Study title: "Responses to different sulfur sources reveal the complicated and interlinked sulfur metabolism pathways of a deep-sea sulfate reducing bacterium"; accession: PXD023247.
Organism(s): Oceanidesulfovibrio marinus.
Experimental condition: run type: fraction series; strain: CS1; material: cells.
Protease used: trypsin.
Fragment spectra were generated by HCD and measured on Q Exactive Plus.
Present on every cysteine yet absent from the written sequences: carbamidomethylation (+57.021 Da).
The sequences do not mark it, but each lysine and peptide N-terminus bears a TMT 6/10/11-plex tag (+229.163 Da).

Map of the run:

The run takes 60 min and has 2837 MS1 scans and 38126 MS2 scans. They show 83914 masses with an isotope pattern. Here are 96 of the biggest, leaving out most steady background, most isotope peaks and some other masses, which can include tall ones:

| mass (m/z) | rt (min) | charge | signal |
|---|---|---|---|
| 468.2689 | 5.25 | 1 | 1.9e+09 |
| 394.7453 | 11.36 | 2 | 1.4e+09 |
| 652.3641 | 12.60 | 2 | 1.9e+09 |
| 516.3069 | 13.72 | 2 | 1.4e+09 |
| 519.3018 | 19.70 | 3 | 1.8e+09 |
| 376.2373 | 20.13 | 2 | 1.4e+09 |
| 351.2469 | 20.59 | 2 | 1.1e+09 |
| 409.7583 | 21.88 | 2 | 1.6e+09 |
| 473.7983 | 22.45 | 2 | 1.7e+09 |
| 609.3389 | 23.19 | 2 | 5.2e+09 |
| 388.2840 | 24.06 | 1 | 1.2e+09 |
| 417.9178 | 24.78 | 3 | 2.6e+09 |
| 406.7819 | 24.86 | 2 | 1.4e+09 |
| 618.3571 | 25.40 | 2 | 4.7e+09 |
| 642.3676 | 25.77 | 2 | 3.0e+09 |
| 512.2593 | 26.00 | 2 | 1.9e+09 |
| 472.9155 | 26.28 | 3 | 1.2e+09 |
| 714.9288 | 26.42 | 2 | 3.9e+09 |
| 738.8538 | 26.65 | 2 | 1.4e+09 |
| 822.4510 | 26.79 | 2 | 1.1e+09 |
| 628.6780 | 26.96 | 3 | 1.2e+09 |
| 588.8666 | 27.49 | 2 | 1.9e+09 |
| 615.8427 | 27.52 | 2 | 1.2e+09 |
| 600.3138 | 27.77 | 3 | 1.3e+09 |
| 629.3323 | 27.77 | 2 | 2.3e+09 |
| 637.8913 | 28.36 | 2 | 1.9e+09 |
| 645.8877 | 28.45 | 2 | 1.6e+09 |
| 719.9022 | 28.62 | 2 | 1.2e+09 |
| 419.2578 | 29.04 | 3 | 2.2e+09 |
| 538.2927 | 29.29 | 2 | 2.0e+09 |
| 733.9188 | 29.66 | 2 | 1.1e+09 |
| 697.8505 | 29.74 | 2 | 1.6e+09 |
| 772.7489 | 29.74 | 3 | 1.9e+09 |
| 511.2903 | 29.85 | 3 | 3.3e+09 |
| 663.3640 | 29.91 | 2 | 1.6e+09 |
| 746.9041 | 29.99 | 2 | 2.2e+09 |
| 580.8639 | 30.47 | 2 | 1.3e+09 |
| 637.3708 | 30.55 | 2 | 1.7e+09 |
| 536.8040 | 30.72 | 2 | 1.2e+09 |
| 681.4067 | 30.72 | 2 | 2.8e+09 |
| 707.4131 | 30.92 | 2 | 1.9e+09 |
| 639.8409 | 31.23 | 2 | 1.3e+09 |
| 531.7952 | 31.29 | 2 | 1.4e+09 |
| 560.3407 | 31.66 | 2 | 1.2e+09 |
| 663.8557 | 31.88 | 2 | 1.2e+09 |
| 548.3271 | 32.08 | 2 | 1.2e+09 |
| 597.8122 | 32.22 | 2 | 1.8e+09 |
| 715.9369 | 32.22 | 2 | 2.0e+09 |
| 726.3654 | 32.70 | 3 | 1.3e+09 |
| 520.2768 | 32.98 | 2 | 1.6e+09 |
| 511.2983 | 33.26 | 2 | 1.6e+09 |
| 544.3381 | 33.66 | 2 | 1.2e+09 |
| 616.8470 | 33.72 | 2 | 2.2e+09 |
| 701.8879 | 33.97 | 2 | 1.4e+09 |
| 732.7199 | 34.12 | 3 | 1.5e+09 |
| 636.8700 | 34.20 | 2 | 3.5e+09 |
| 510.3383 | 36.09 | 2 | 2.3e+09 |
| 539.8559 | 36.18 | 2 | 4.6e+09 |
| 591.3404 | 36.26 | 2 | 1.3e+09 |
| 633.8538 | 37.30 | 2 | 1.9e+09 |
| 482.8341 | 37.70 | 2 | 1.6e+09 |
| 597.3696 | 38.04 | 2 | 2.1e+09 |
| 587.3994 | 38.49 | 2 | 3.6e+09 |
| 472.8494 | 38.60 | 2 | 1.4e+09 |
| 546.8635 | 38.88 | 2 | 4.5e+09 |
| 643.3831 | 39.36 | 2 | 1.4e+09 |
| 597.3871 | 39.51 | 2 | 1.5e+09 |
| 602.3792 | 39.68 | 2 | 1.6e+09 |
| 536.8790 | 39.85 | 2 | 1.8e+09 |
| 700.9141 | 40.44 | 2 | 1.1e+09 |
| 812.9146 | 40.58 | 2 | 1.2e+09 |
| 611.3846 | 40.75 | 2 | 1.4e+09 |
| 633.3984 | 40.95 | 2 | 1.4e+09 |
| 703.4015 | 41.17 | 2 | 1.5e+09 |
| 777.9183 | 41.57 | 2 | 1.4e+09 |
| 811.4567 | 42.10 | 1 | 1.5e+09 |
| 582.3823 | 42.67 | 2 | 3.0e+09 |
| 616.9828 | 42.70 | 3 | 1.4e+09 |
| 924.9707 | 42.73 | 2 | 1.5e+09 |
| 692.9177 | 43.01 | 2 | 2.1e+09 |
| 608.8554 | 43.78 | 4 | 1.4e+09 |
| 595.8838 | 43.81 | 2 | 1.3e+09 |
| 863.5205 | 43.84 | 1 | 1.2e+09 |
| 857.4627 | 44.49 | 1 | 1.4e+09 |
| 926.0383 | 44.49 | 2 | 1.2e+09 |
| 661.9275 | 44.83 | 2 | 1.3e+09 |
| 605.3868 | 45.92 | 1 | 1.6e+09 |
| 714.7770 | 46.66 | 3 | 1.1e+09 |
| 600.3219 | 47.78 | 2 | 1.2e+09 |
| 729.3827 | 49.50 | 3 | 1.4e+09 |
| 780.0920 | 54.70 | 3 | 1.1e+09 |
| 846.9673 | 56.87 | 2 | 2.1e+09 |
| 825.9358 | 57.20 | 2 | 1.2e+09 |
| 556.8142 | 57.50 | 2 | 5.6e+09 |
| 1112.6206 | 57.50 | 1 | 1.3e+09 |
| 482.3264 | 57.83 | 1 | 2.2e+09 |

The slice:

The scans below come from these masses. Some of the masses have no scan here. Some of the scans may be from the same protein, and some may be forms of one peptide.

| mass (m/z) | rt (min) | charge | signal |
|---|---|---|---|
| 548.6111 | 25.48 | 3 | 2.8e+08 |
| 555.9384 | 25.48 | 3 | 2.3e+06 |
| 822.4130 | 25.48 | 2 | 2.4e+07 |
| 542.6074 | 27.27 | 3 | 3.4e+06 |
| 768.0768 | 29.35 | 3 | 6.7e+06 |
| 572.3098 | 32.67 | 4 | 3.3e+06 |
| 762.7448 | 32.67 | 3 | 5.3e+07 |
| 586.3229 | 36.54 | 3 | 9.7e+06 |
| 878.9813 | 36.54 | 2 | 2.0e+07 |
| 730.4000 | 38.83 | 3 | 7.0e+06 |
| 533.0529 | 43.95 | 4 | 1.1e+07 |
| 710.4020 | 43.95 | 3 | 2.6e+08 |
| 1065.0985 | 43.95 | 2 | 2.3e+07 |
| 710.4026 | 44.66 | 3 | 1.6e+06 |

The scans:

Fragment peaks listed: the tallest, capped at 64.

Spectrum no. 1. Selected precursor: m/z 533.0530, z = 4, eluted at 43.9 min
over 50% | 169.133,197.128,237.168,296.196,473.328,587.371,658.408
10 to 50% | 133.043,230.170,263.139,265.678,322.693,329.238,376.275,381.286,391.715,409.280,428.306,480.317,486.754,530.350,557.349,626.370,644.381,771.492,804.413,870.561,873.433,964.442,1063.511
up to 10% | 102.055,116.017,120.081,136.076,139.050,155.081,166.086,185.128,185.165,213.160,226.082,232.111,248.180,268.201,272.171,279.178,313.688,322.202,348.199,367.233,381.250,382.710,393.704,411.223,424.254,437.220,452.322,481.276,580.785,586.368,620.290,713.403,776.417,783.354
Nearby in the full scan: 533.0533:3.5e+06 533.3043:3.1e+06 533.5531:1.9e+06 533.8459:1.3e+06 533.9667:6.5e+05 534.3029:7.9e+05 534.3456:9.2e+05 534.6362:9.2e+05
Putative peptide: VVESCCVPVVIAGGPK (confidence 99%)
Protein: 2-amino-3,7-dideoxy-D-threo-hept-6-ulosonate synthase (DQK91_05050, A0A6P1ZKA1)
Fragment assignments: 376.275: y1 +K, 473.328: y2 +P, 237.168: y2++, 530.350: y3 +G, 265.678: y3++, 587.371: y4 +G, 658.408: y5 +A, 771.492: y6 +I, 870.561: y7 +V, 329.238: b1 +V, 428.306: b2 +V, 557.349: b3 +E, 644.381: b4 +S, 804.413: b5 +C, 964.442: b6 +C, 1063.511: b7 +V, 626.370: b4-H2O, 776.417: a5, 155.081: int. GP, 169.133: int. VP-CO, 185.128: int. IA, 185.165: int. VI-CO, 197.128: int. VP, 213.160: int. VI, 296.196: int. VPV, 409.280: int. PVVI, 480.317: int. PVVIA, 102.055: immonium E, 133.043: immonium C(cam), 230.170: intact tag

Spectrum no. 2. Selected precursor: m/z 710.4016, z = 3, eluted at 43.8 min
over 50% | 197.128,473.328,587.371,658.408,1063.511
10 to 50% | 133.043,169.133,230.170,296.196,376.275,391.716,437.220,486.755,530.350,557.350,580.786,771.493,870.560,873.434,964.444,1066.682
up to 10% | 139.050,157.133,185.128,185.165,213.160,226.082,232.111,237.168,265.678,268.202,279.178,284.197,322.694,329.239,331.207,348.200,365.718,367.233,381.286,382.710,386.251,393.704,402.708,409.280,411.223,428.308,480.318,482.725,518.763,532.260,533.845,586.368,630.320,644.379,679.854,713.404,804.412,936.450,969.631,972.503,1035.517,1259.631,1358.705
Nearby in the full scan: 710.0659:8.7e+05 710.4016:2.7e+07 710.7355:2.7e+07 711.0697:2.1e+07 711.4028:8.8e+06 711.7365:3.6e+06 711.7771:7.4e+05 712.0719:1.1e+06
Same neutral mass as scan 1, in a different charge state and at about the same time. Shared peaks include that scan's y2, y2++, y3, y3++, y4, y5, y6 and y7.
Putative peptide: VVESCCVPVVIAGGPK (confidence 99%)
Protein: 2-amino-3,7-dideoxy-D-threo-hept-6-ulosonate synthase (DQK91_05050, A0A6P1ZKA1)
Fragment assignments: 376.275: y1 +K, 473.328: y2 +P, 237.168: y2++, 530.350: y3 +G, 265.678: y3++, 587.371: y4 +G, 658.408: y5 +A, 771.493: y6 +I, 386.251: y6++, 870.560: y7 +V, 969.631: y8 +V, 1066.682: y9 +P, 533.845: y9++, 329.239: b1 +V, 428.308: b2 +V, 557.350: b3 +E, 644.379: b4 +S, 804.412: b5 +C, 964.444: b6 +C, 1063.511: b7 +V, 1259.631: b9 +PV, 1358.705: b10 +V, 936.450: a6, 1035.517: a7, 157.133: int. IA-CO, 169.133: int. VP-CO, 185.128: int. IA, 185.165: int. VI-CO, 197.128: int. VP, 213.160: int. VI, 284.197: int. VIA, 296.196: int. VPV, 409.280: int. PVVI, 480.318: int. PVVIA, 133.043: immonium C(cam), 230.170: intact tag

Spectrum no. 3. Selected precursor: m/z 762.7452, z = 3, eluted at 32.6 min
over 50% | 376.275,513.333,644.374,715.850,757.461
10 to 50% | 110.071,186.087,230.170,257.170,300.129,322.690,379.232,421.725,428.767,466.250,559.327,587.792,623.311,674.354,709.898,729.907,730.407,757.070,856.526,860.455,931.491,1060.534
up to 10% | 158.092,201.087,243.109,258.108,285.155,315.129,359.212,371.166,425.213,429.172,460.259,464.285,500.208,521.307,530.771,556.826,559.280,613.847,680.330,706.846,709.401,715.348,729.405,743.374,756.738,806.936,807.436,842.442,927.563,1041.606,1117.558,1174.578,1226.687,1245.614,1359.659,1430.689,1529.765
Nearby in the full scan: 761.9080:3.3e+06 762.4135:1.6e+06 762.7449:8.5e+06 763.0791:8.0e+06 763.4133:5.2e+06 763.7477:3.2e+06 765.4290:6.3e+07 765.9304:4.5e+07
Putative peptide: ETVN[+0.9840]SVAEGGANAVLMHK (confidence 99%)
Protein: 2-amino-3,7-dideoxy-D-threo-hept-6-ulosonate synthase (DQK91_05050, A0A6P1ZKA1)
Fragment assignments: 376.275: y1 +K, 513.333: y2 +H, 257.170: y2++, 644.374: y3 +M, 322.690: y3++, 757.461: y4 +L, 379.232: y4++, 856.526: y5 +V, 428.767: y5++, 927.563: y6 +A, 464.285: y6++, 1041.606: y7 +N, 521.307: y7++, 556.826: y8++ +A, 1226.687: y10 +GG, 613.847: y10++, 806.936: y14++, 359.212: b1 +E, 460.259: b2 +T, 559.327: b3 +V, 674.354: b4 +N[+0.9840], 860.455: b6 +SV, 931.491: b7 +A, 1060.534: b8 +E, 1117.558: b9 +G, 1174.578: b10 +G, 1245.614: b11 +A, 1359.659: b12 +N, 1430.689: b13 +A, 1529.765: b14 +V, 743.374: b5-H2O, 842.442: b6-H2O, 756.738: p-H2O+++, 757.070: p-NH3+++, 158.092: int. AN-CO, 186.087: int. AN, 201.087: int. AE, 243.109: int. GAN, 258.108: int. AEG, 285.155: int. NAV, 300.129: int. GGAN, 315.129: int. AEGG, 110.071: immonium H, 230.170: intact tag, 807.436: y14++ isotope

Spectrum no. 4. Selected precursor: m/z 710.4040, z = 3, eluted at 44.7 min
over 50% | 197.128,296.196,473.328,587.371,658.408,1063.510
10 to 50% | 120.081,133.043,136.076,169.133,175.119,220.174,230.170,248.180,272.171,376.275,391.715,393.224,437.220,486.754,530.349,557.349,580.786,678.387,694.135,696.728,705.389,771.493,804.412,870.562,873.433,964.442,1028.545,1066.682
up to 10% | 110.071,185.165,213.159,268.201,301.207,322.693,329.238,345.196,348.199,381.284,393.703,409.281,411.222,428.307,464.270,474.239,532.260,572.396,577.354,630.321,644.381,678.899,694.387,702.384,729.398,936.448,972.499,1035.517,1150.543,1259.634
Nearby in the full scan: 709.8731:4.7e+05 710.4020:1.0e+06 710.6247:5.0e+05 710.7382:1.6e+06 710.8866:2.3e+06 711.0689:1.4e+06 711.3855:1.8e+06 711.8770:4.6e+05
Same precursor as scan 2. Recurring here: that scan's y1, y2, y3, y4, y5, y6, y7 and y9.
Putative peptide: VVESCCVPVVIAGGPK (confidence 99%)
Protein: 2-amino-3,7-dideoxy-D-threo-hept-6-ulosonate synthase (DQK91_05050, A0A6P1ZKA1)
Fragment assignments: 376.275: y1 +K, 473.328: y2 +P, 530.349: y3 +G, 587.371: y4 +G, 658.408: y5 +A, 771.493: y6 +I, 870.562: y7 +V, 1066.682: y9 +PV, 329.238: b1 +V, 428.307: b2 +V, 557.349: b3 +E, 644.381: b4 +S, 804.412: b5 +C, 964.442: b6 +C, 1063.510: b7 +V, 1259.634: b9 +PV, 936.448: a6, 1035.517: a7, 169.133: int. VP-CO, 185.165: int. VI-CO, 197.128: int. VP, 213.159: int. VI, 296.196: int. VPV, 409.281: int. PVVI, 133.043: immonium C(cam), 230.170: intact tag

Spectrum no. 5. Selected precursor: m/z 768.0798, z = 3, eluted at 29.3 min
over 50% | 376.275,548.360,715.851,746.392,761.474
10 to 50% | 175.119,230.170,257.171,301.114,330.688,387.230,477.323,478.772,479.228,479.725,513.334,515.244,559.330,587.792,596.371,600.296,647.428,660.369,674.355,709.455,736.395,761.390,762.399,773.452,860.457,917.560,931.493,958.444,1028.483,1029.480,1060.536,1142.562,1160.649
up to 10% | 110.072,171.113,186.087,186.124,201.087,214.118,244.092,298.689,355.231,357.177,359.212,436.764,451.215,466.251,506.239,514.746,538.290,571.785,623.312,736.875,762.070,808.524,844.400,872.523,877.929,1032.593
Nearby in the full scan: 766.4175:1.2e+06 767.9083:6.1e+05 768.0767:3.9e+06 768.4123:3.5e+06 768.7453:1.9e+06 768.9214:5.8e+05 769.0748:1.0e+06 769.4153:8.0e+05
Against scan 3, this peptide measures about 16.00 Da heavier. The peaks in common include scan 3's b3, b4, b6, b7, b8, y1, y2 and y2++. Shifted by that mass, divided by the ion's charge: that scan's y3 to 660.369, y3++ to 330.688, y4 to 773.452, y4++ to 387.230, y5 to 872.523.
Putative peptide: ETVN[+0.9840]SVAEGGANAVLM[+15.9949]HK (confidence 99%)
Protein: 2-amino-3,7-dideoxy-D-threo-hept-6-ulosonate synthase (DQK91_05050, A0A6P1ZKA1)
Fragment assignments: 376.275: y1 +K, 513.334: y2 +H, 257.171: y2++, 660.369: y3 +M[+15.9949], 330.688: y3++, 773.452: y4 +L, 387.230: y4++, 872.523: y5 +V, 436.764: y5++, 359.212: b1 +E, 559.330: b3 +TV, 674.355: b4 +N[+0.9840], 761.390: b5 +S, 860.457: b6 +V, 931.493: b7 +A, 1060.536: b8 +E, 596.371: y3-CH4SO, 298.689: y3-CH4SO++, 709.455: y4-CH4SO, 355.231: y4-CH4SO++, 808.524: y5-CH4SO, 762.070: p-H2O+++, 762.399: p-NH3+++, 186.087: int. GGA, 244.092: int. EGG, 357.177: int. VAEG, 110.072: immonium H, 230.170: intact tag

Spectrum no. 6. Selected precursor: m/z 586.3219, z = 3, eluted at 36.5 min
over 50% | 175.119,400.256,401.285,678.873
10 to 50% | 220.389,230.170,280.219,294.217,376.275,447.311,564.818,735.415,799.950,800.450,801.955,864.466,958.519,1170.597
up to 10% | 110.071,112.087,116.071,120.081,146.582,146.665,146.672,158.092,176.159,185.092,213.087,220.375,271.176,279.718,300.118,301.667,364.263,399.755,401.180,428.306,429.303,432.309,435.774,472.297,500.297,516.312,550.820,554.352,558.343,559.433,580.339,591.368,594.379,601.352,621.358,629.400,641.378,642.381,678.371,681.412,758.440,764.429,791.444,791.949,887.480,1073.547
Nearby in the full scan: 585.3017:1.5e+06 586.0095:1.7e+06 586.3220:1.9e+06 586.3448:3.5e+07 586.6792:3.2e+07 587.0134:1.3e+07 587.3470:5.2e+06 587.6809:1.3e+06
Putative peptide: VVYTGDPDSFAK (confidence 90%)
Protein: 2-amino-3,7-dideoxy-D-threo-hept-6-ulosonate synthase (DQK91_05050, A0A6P1ZKA1)
Fragment assignments: 376.275: y1 +K, 447.311: y2 +A, 594.379: y3 +F, 681.412: y4 +S, 428.306: b2 +VV, 591.368: b3 +Y, 864.466: b6 +TGD, 429.303: y2-H2O, 120.081: immonium F, 230.170: intact tag

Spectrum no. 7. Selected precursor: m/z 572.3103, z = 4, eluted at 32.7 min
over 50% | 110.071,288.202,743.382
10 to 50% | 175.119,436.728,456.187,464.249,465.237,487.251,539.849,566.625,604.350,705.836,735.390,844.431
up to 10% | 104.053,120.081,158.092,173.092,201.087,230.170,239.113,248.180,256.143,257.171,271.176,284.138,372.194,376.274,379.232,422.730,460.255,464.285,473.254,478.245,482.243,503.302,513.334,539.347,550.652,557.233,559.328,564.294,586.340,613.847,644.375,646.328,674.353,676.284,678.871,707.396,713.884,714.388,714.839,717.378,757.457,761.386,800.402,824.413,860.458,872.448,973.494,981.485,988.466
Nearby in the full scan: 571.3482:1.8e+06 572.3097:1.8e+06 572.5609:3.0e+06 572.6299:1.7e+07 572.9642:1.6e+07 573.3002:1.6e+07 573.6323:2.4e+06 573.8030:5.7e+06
Same neutral mass as scan 3, at another charge and at about the same time. Recurring here: that scan's y1, y2, y2++, y3, y4, y4++, y6++ and y10++.
Putative peptide: ETVN[+0.9840]SVAEGGANAVLMHK (confidence 99%)
Protein: 2-amino-3,7-dideoxy-D-threo-hept-6-ulosonate synthase (DQK91_05050, A0A6P1ZKA1)
Fragment assignments: 376.274: y1 +K, 513.334: y2 +H, 257.171: y2++, 644.375: y3 +M, 757.457: y4 +L, 379.232: y4++, 464.285: y6++ +AV, 613.847: y10++, 713.884: y12++ +AE, 460.255: b2 +ET, 559.328: b3 +V, 674.353: b4 +N[+0.9840], 761.386: b5 +S, 860.458: b6 +V, 743.382: b5-H2O, 104.053: immonium M, 110.071: immonium H, 230.170: intact tag, 714.388: y12++ isotope

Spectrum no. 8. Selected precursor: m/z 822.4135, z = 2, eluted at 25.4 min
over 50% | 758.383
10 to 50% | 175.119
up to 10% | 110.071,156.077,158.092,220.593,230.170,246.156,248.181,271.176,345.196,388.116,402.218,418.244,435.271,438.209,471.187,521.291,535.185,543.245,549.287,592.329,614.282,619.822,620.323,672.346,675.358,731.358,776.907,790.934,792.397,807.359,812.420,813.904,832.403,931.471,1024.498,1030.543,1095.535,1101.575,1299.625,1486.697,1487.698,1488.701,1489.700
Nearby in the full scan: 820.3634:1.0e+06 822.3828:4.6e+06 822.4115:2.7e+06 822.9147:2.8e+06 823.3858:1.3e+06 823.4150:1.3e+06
Putative peptide: DGFAPDVVAHCAR (confidence 99%)
Protein: 2-amino-3,7-dideoxy-D-threo-hept-6-ulosonate synthase (DQK91_05050, A0A6P1ZKA1)
Fragment assignments: 175.119: y1 +R, 246.156: y2 +A, 543.245: y4 +HC, 614.282: y5 +A, 812.420: y7 +VV, 1024.498: y9 +PD, 1095.535: y10 +A, 1299.625: y12 +GF, 345.196: b1 +D, 402.218: b2 +G, 549.287: b3 +F, 620.323: b4 +A, 832.403: b6 +PD, 931.471: b7 +V, 1030.543: b8 +V, 1101.575: b9 +A, 619.822: b10++ +H, 158.092: y1-NH3, 521.291: a3, 592.329: a4, 813.904: p-NH3++, 110.071: immonium H, 230.170: intact tag

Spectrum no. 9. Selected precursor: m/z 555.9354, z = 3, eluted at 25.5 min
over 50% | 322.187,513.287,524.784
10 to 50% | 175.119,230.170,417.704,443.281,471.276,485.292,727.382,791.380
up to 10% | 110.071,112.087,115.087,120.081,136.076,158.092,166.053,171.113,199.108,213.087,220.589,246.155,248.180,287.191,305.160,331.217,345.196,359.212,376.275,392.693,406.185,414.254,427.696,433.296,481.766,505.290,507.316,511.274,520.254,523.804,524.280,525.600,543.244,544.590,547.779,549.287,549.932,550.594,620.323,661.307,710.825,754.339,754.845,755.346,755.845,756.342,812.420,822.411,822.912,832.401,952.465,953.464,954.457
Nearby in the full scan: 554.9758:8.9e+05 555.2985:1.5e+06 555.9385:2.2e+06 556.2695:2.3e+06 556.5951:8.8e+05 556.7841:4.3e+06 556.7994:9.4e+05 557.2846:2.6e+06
Putative peptide: DGFAPDVVAHCAR plus a sodium ion in place of a proton (+21.982 Da), site not determined (confidence 40%); else none of these (confidence 60%)
Protein: 2-amino-3,7-dideoxy-D-threo-hept-6-ulosonate synthase (DQK91_05050, A0A6P1ZKA1), if the peptide is right
Fragment assignments: 175.119: y1 +R, 246.155: y2 +A, 406.185: y3 +C, 543.244: y4 +H, 812.420: y7 +VVA, 661.307: y12++, 345.196: b1 +D, 549.287: b3 +GF, 620.323: b4 +A, 710.825: b11++, 158.092: y1-NH3, 549.932: p-H2O+++, 110.071: immonium H, 112.087: immonium R-NH3, 120.081: immonium F, 230.170: intact tag

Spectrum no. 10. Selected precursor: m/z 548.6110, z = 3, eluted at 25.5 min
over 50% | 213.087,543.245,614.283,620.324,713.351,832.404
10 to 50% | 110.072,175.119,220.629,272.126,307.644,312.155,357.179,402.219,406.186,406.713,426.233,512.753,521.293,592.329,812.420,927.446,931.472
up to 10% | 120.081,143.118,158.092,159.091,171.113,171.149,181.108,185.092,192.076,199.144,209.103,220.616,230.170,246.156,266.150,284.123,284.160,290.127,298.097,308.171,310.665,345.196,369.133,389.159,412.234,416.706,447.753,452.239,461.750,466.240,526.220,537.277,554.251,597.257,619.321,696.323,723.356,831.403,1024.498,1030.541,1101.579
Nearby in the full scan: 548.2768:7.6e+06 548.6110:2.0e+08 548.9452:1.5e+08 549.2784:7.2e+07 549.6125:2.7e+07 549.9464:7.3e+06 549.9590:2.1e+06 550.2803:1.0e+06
The same neutral mass as scan 8, in a different charge state and at about the same time. Recurring here: scan 8's b8, b9, y1, y2, y4, y5, y7 and y9.
Putative peptide: DGFAPDVVAHCAR (confidence 99%)
Protein: 2-amino-3,7-dideoxy-D-threo-hept-6-ulosonate synthase (DQK91_05050, A0A6P1ZKA1)
Fragment assignments: 175.119: y1 +R, 246.156: y2 +A, 406.186: y3 +C, 543.245: y4 +H, 272.126: y4++, 614.283: y5 +A, 307.644: y5++, 713.351: y6 +V, 357.179: y6++, 812.420: y7 +V, 406.713: y7++, 927.446: y8 +D, 1024.498: y9 +P, 512.753: y9++, 345.196: b1 +D, 402.219: b2 +G, 620.324: b4 +FA, 832.404: b6 +PD, 931.472: b7 +V, 1030.541: b8 +V, 1101.579: b9 +A, 158.092: y1-NH3, 389.159: y3-NH3, 526.220: y4-NH3, 597.257: y5-NH3, 696.323: y6-NH3, 521.293: a3, 592.329: a4, 143.118: int. VA-CO, 171.113: int. VA, 171.149: int. VV-CO, 181.108: int. AH-CO, 185.092: int. PD-CO, 199.144: int. VV, 209.103: int. AH, 213.087: int. PD, 284.123: int. APD, 298.097: int. HC, 308.171: int. VAH, 312.155: int. PDV, 369.133: int. AHC, 619.321: int. PDVVAH, 110.072: immonium H, 120.081: immonium F, 230.170: intact tag

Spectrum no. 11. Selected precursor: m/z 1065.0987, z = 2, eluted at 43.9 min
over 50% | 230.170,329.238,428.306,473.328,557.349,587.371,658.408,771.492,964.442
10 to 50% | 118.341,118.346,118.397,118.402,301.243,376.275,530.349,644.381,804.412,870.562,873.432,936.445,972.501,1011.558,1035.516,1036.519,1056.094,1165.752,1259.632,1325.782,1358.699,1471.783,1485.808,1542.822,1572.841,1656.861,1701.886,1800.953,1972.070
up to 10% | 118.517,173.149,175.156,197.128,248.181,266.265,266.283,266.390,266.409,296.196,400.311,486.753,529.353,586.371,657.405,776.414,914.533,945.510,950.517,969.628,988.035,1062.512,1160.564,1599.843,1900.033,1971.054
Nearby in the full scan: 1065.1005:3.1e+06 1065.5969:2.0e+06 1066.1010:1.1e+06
The same neutral mass as scan 1, at another charge and at about the same time. Recurring here: that scan's b6, y1, y2, y3, y4, y5, y6 and y7.
Putative peptide: VVESCCVPVVIAGGPK (confidence 98%)
Protein: 2-amino-3,7-dideoxy-D-threo-hept-6-ulosonate synthase (DQK91_05050, A0A6P1ZKA1)
Fragment assignments: 376.275: y1 +K, 473.328: y2 +P, 530.349: y3 +G, 587.371: y4 +G, 658.408: y5 +A, 771.492: y6 +I, 870.562: y7 +V, 969.628: y8 +V, 1165.752: y10 +VP, 1325.782: y11 +C, 1485.808: y12 +C, 1572.841: y13 +S, 1701.886: y14 +E, 1800.953: y15 +V, 329.238: b1 +V, 428.306: b2 +V, 557.349: b3 +E, 644.381: b4 +S, 804.412: b5 +C, 964.442: b6 +C, 1160.564: b8 +VP, 1259.632: b9 +V, 1358.699: b10 +V, 1471.783: b11 +I, 1542.822: b12 +A, 1599.843: b13 +G, 1656.861: b14 +G, 301.243: a1, 400.311: a2, 529.353: a3, 776.414: a5, 936.445: a6, 1056.094: p-H2O++, 197.128: int. VP, 296.196: int. VPV, 230.170: intact tag

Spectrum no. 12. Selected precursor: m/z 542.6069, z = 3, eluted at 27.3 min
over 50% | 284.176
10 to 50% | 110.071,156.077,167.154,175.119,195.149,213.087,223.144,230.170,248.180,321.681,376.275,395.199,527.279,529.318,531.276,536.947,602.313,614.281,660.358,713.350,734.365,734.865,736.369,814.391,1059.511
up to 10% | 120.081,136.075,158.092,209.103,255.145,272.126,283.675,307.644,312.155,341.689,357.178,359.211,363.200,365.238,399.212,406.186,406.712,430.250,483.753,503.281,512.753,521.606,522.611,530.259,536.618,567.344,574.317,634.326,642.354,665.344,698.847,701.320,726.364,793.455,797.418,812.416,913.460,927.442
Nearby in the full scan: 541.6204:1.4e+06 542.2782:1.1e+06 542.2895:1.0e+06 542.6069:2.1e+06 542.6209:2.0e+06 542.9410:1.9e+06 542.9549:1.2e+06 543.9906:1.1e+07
Relative to scan 10, the neutral mass is about 18.01 Da lighter. Recurring here: scan 10's y5, y5++, y6, y6++, y7, y7++, y8 and y9++. Shifted by that mass: that scan's b4 to 602.313, b6 to 814.391, b7 to 913.460.
Putative peptide: D[-18.0106]GFAPDVVAHCAR (confidence 85%); else none of these (confidence 15%)
Protein: 2-amino-3,7-dideoxy-D-threo-hept-6-ulosonate synthase (DQK91_05050, A0A6P1ZKA1)
Fragment assignments: 175.119: y1 +R, 406.186: y3 +CA, 272.126: y4++ +H, 614.281: y5 +A, 307.644: y5++, 713.350: y6 +V, 357.178: y6++, 812.416: y7 +V, 406.712: y7++, 927.442: y8 +D, 512.753: y9++ +P, 531.276: b3 +D[-18.0106]GF, 602.313: b4 +A, 814.391: b6 +PD, 913.460: b7 +V, 158.092: y1-NH3, 503.281: a3, 574.317: a4, 312.155: int. PDV, 110.071: immonium H, 120.081: immonium F, 230.170: intact tag

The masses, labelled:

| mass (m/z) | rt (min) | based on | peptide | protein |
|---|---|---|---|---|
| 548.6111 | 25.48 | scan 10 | DGFAPDVVAHCAR | 2-amino-3,7-dideoxy-D-threo-hept-6-ulosonate synthase (A0A6P1ZKA1) |
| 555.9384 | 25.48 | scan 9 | DGFAPDVVAHCAR, carrying a sodium ion in place of a proton (+21.982 Da) at an undetermined site (only a guess) | 2-amino-3,7-dideoxy-D-threo-hept-6-ulosonate synthase (A0A6P1ZKA1), if the peptide is right |
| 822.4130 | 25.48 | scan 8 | DGFAPDVVAHCAR | 2-amino-3,7-dideoxy-D-threo-hept-6-ulosonate synthase (A0A6P1ZKA1) |
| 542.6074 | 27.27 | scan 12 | D[-18.0106]GFAPDVVAHCAR | 2-amino-3,7-dideoxy-D-threo-hept-6-ulosonate synthase (A0A6P1ZKA1) |
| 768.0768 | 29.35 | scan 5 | ETVN[+0.9840]SVAEGGANAVLM[+15.9949]HK | 2-amino-3,7-dideoxy-D-threo-hept-6-ulosonate synthase (A0A6P1ZKA1) |
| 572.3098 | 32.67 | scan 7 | ETVN[+0.9840]SVAEGGANAVLMHK | 2-amino-3,7-dideoxy-D-threo-hept-6-ulosonate synthase (A0A6P1ZKA1) |
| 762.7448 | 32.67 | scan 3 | ETVN[+0.9840]SVAEGGANAVLMHK | 2-amino-3,7-dideoxy-D-threo-hept-6-ulosonate synthase (A0A6P1ZKA1) |
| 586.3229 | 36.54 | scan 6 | VVYTGDPDSFAK | 2-amino-3,7-dideoxy-D-threo-hept-6-ulosonate synthase (A0A6P1ZKA1) |
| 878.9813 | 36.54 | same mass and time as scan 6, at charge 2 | VVYTGDPDSFAK | 2-amino-3,7-dideoxy-D-threo-hept-6-ulosonate synthase (A0A6P1ZKA1) |
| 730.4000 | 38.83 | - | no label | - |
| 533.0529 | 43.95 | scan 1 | VVESCCVPVVIAGGPK | 2-amino-3,7-dideoxy-D-threo-hept-6-ulosonate synthase (A0A6P1ZKA1) |
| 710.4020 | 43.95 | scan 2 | VVESCCVPVVIAGGPK | 2-amino-3,7-dideoxy-D-threo-hept-6-ulosonate synthase (A0A6P1ZKA1) |
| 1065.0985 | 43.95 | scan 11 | VVESCCVPVVIAGGPK | 2-amino-3,7-dideoxy-D-threo-hept-6-ulosonate synthase (A0A6P1ZKA1) |
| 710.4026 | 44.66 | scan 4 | VVESCCVPVVIAGGPK | 2-amino-3,7-dideoxy-D-threo-hept-6-ulosonate synthase (A0A6P1ZKA1) |

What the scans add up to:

- Scans 1, 2, 3, 4, 5, 6, 7, 8, 10, 11 and 12: 4 peptides of 2-amino-3,7-dideoxy-D-threo-hept-6-ulosonate synthase (DQK91_05050, A0A6P1ZKA1). These scans cover residues 42-59, 154-166 and 178-205 of its 268 residues. Scan 9 may belong here too.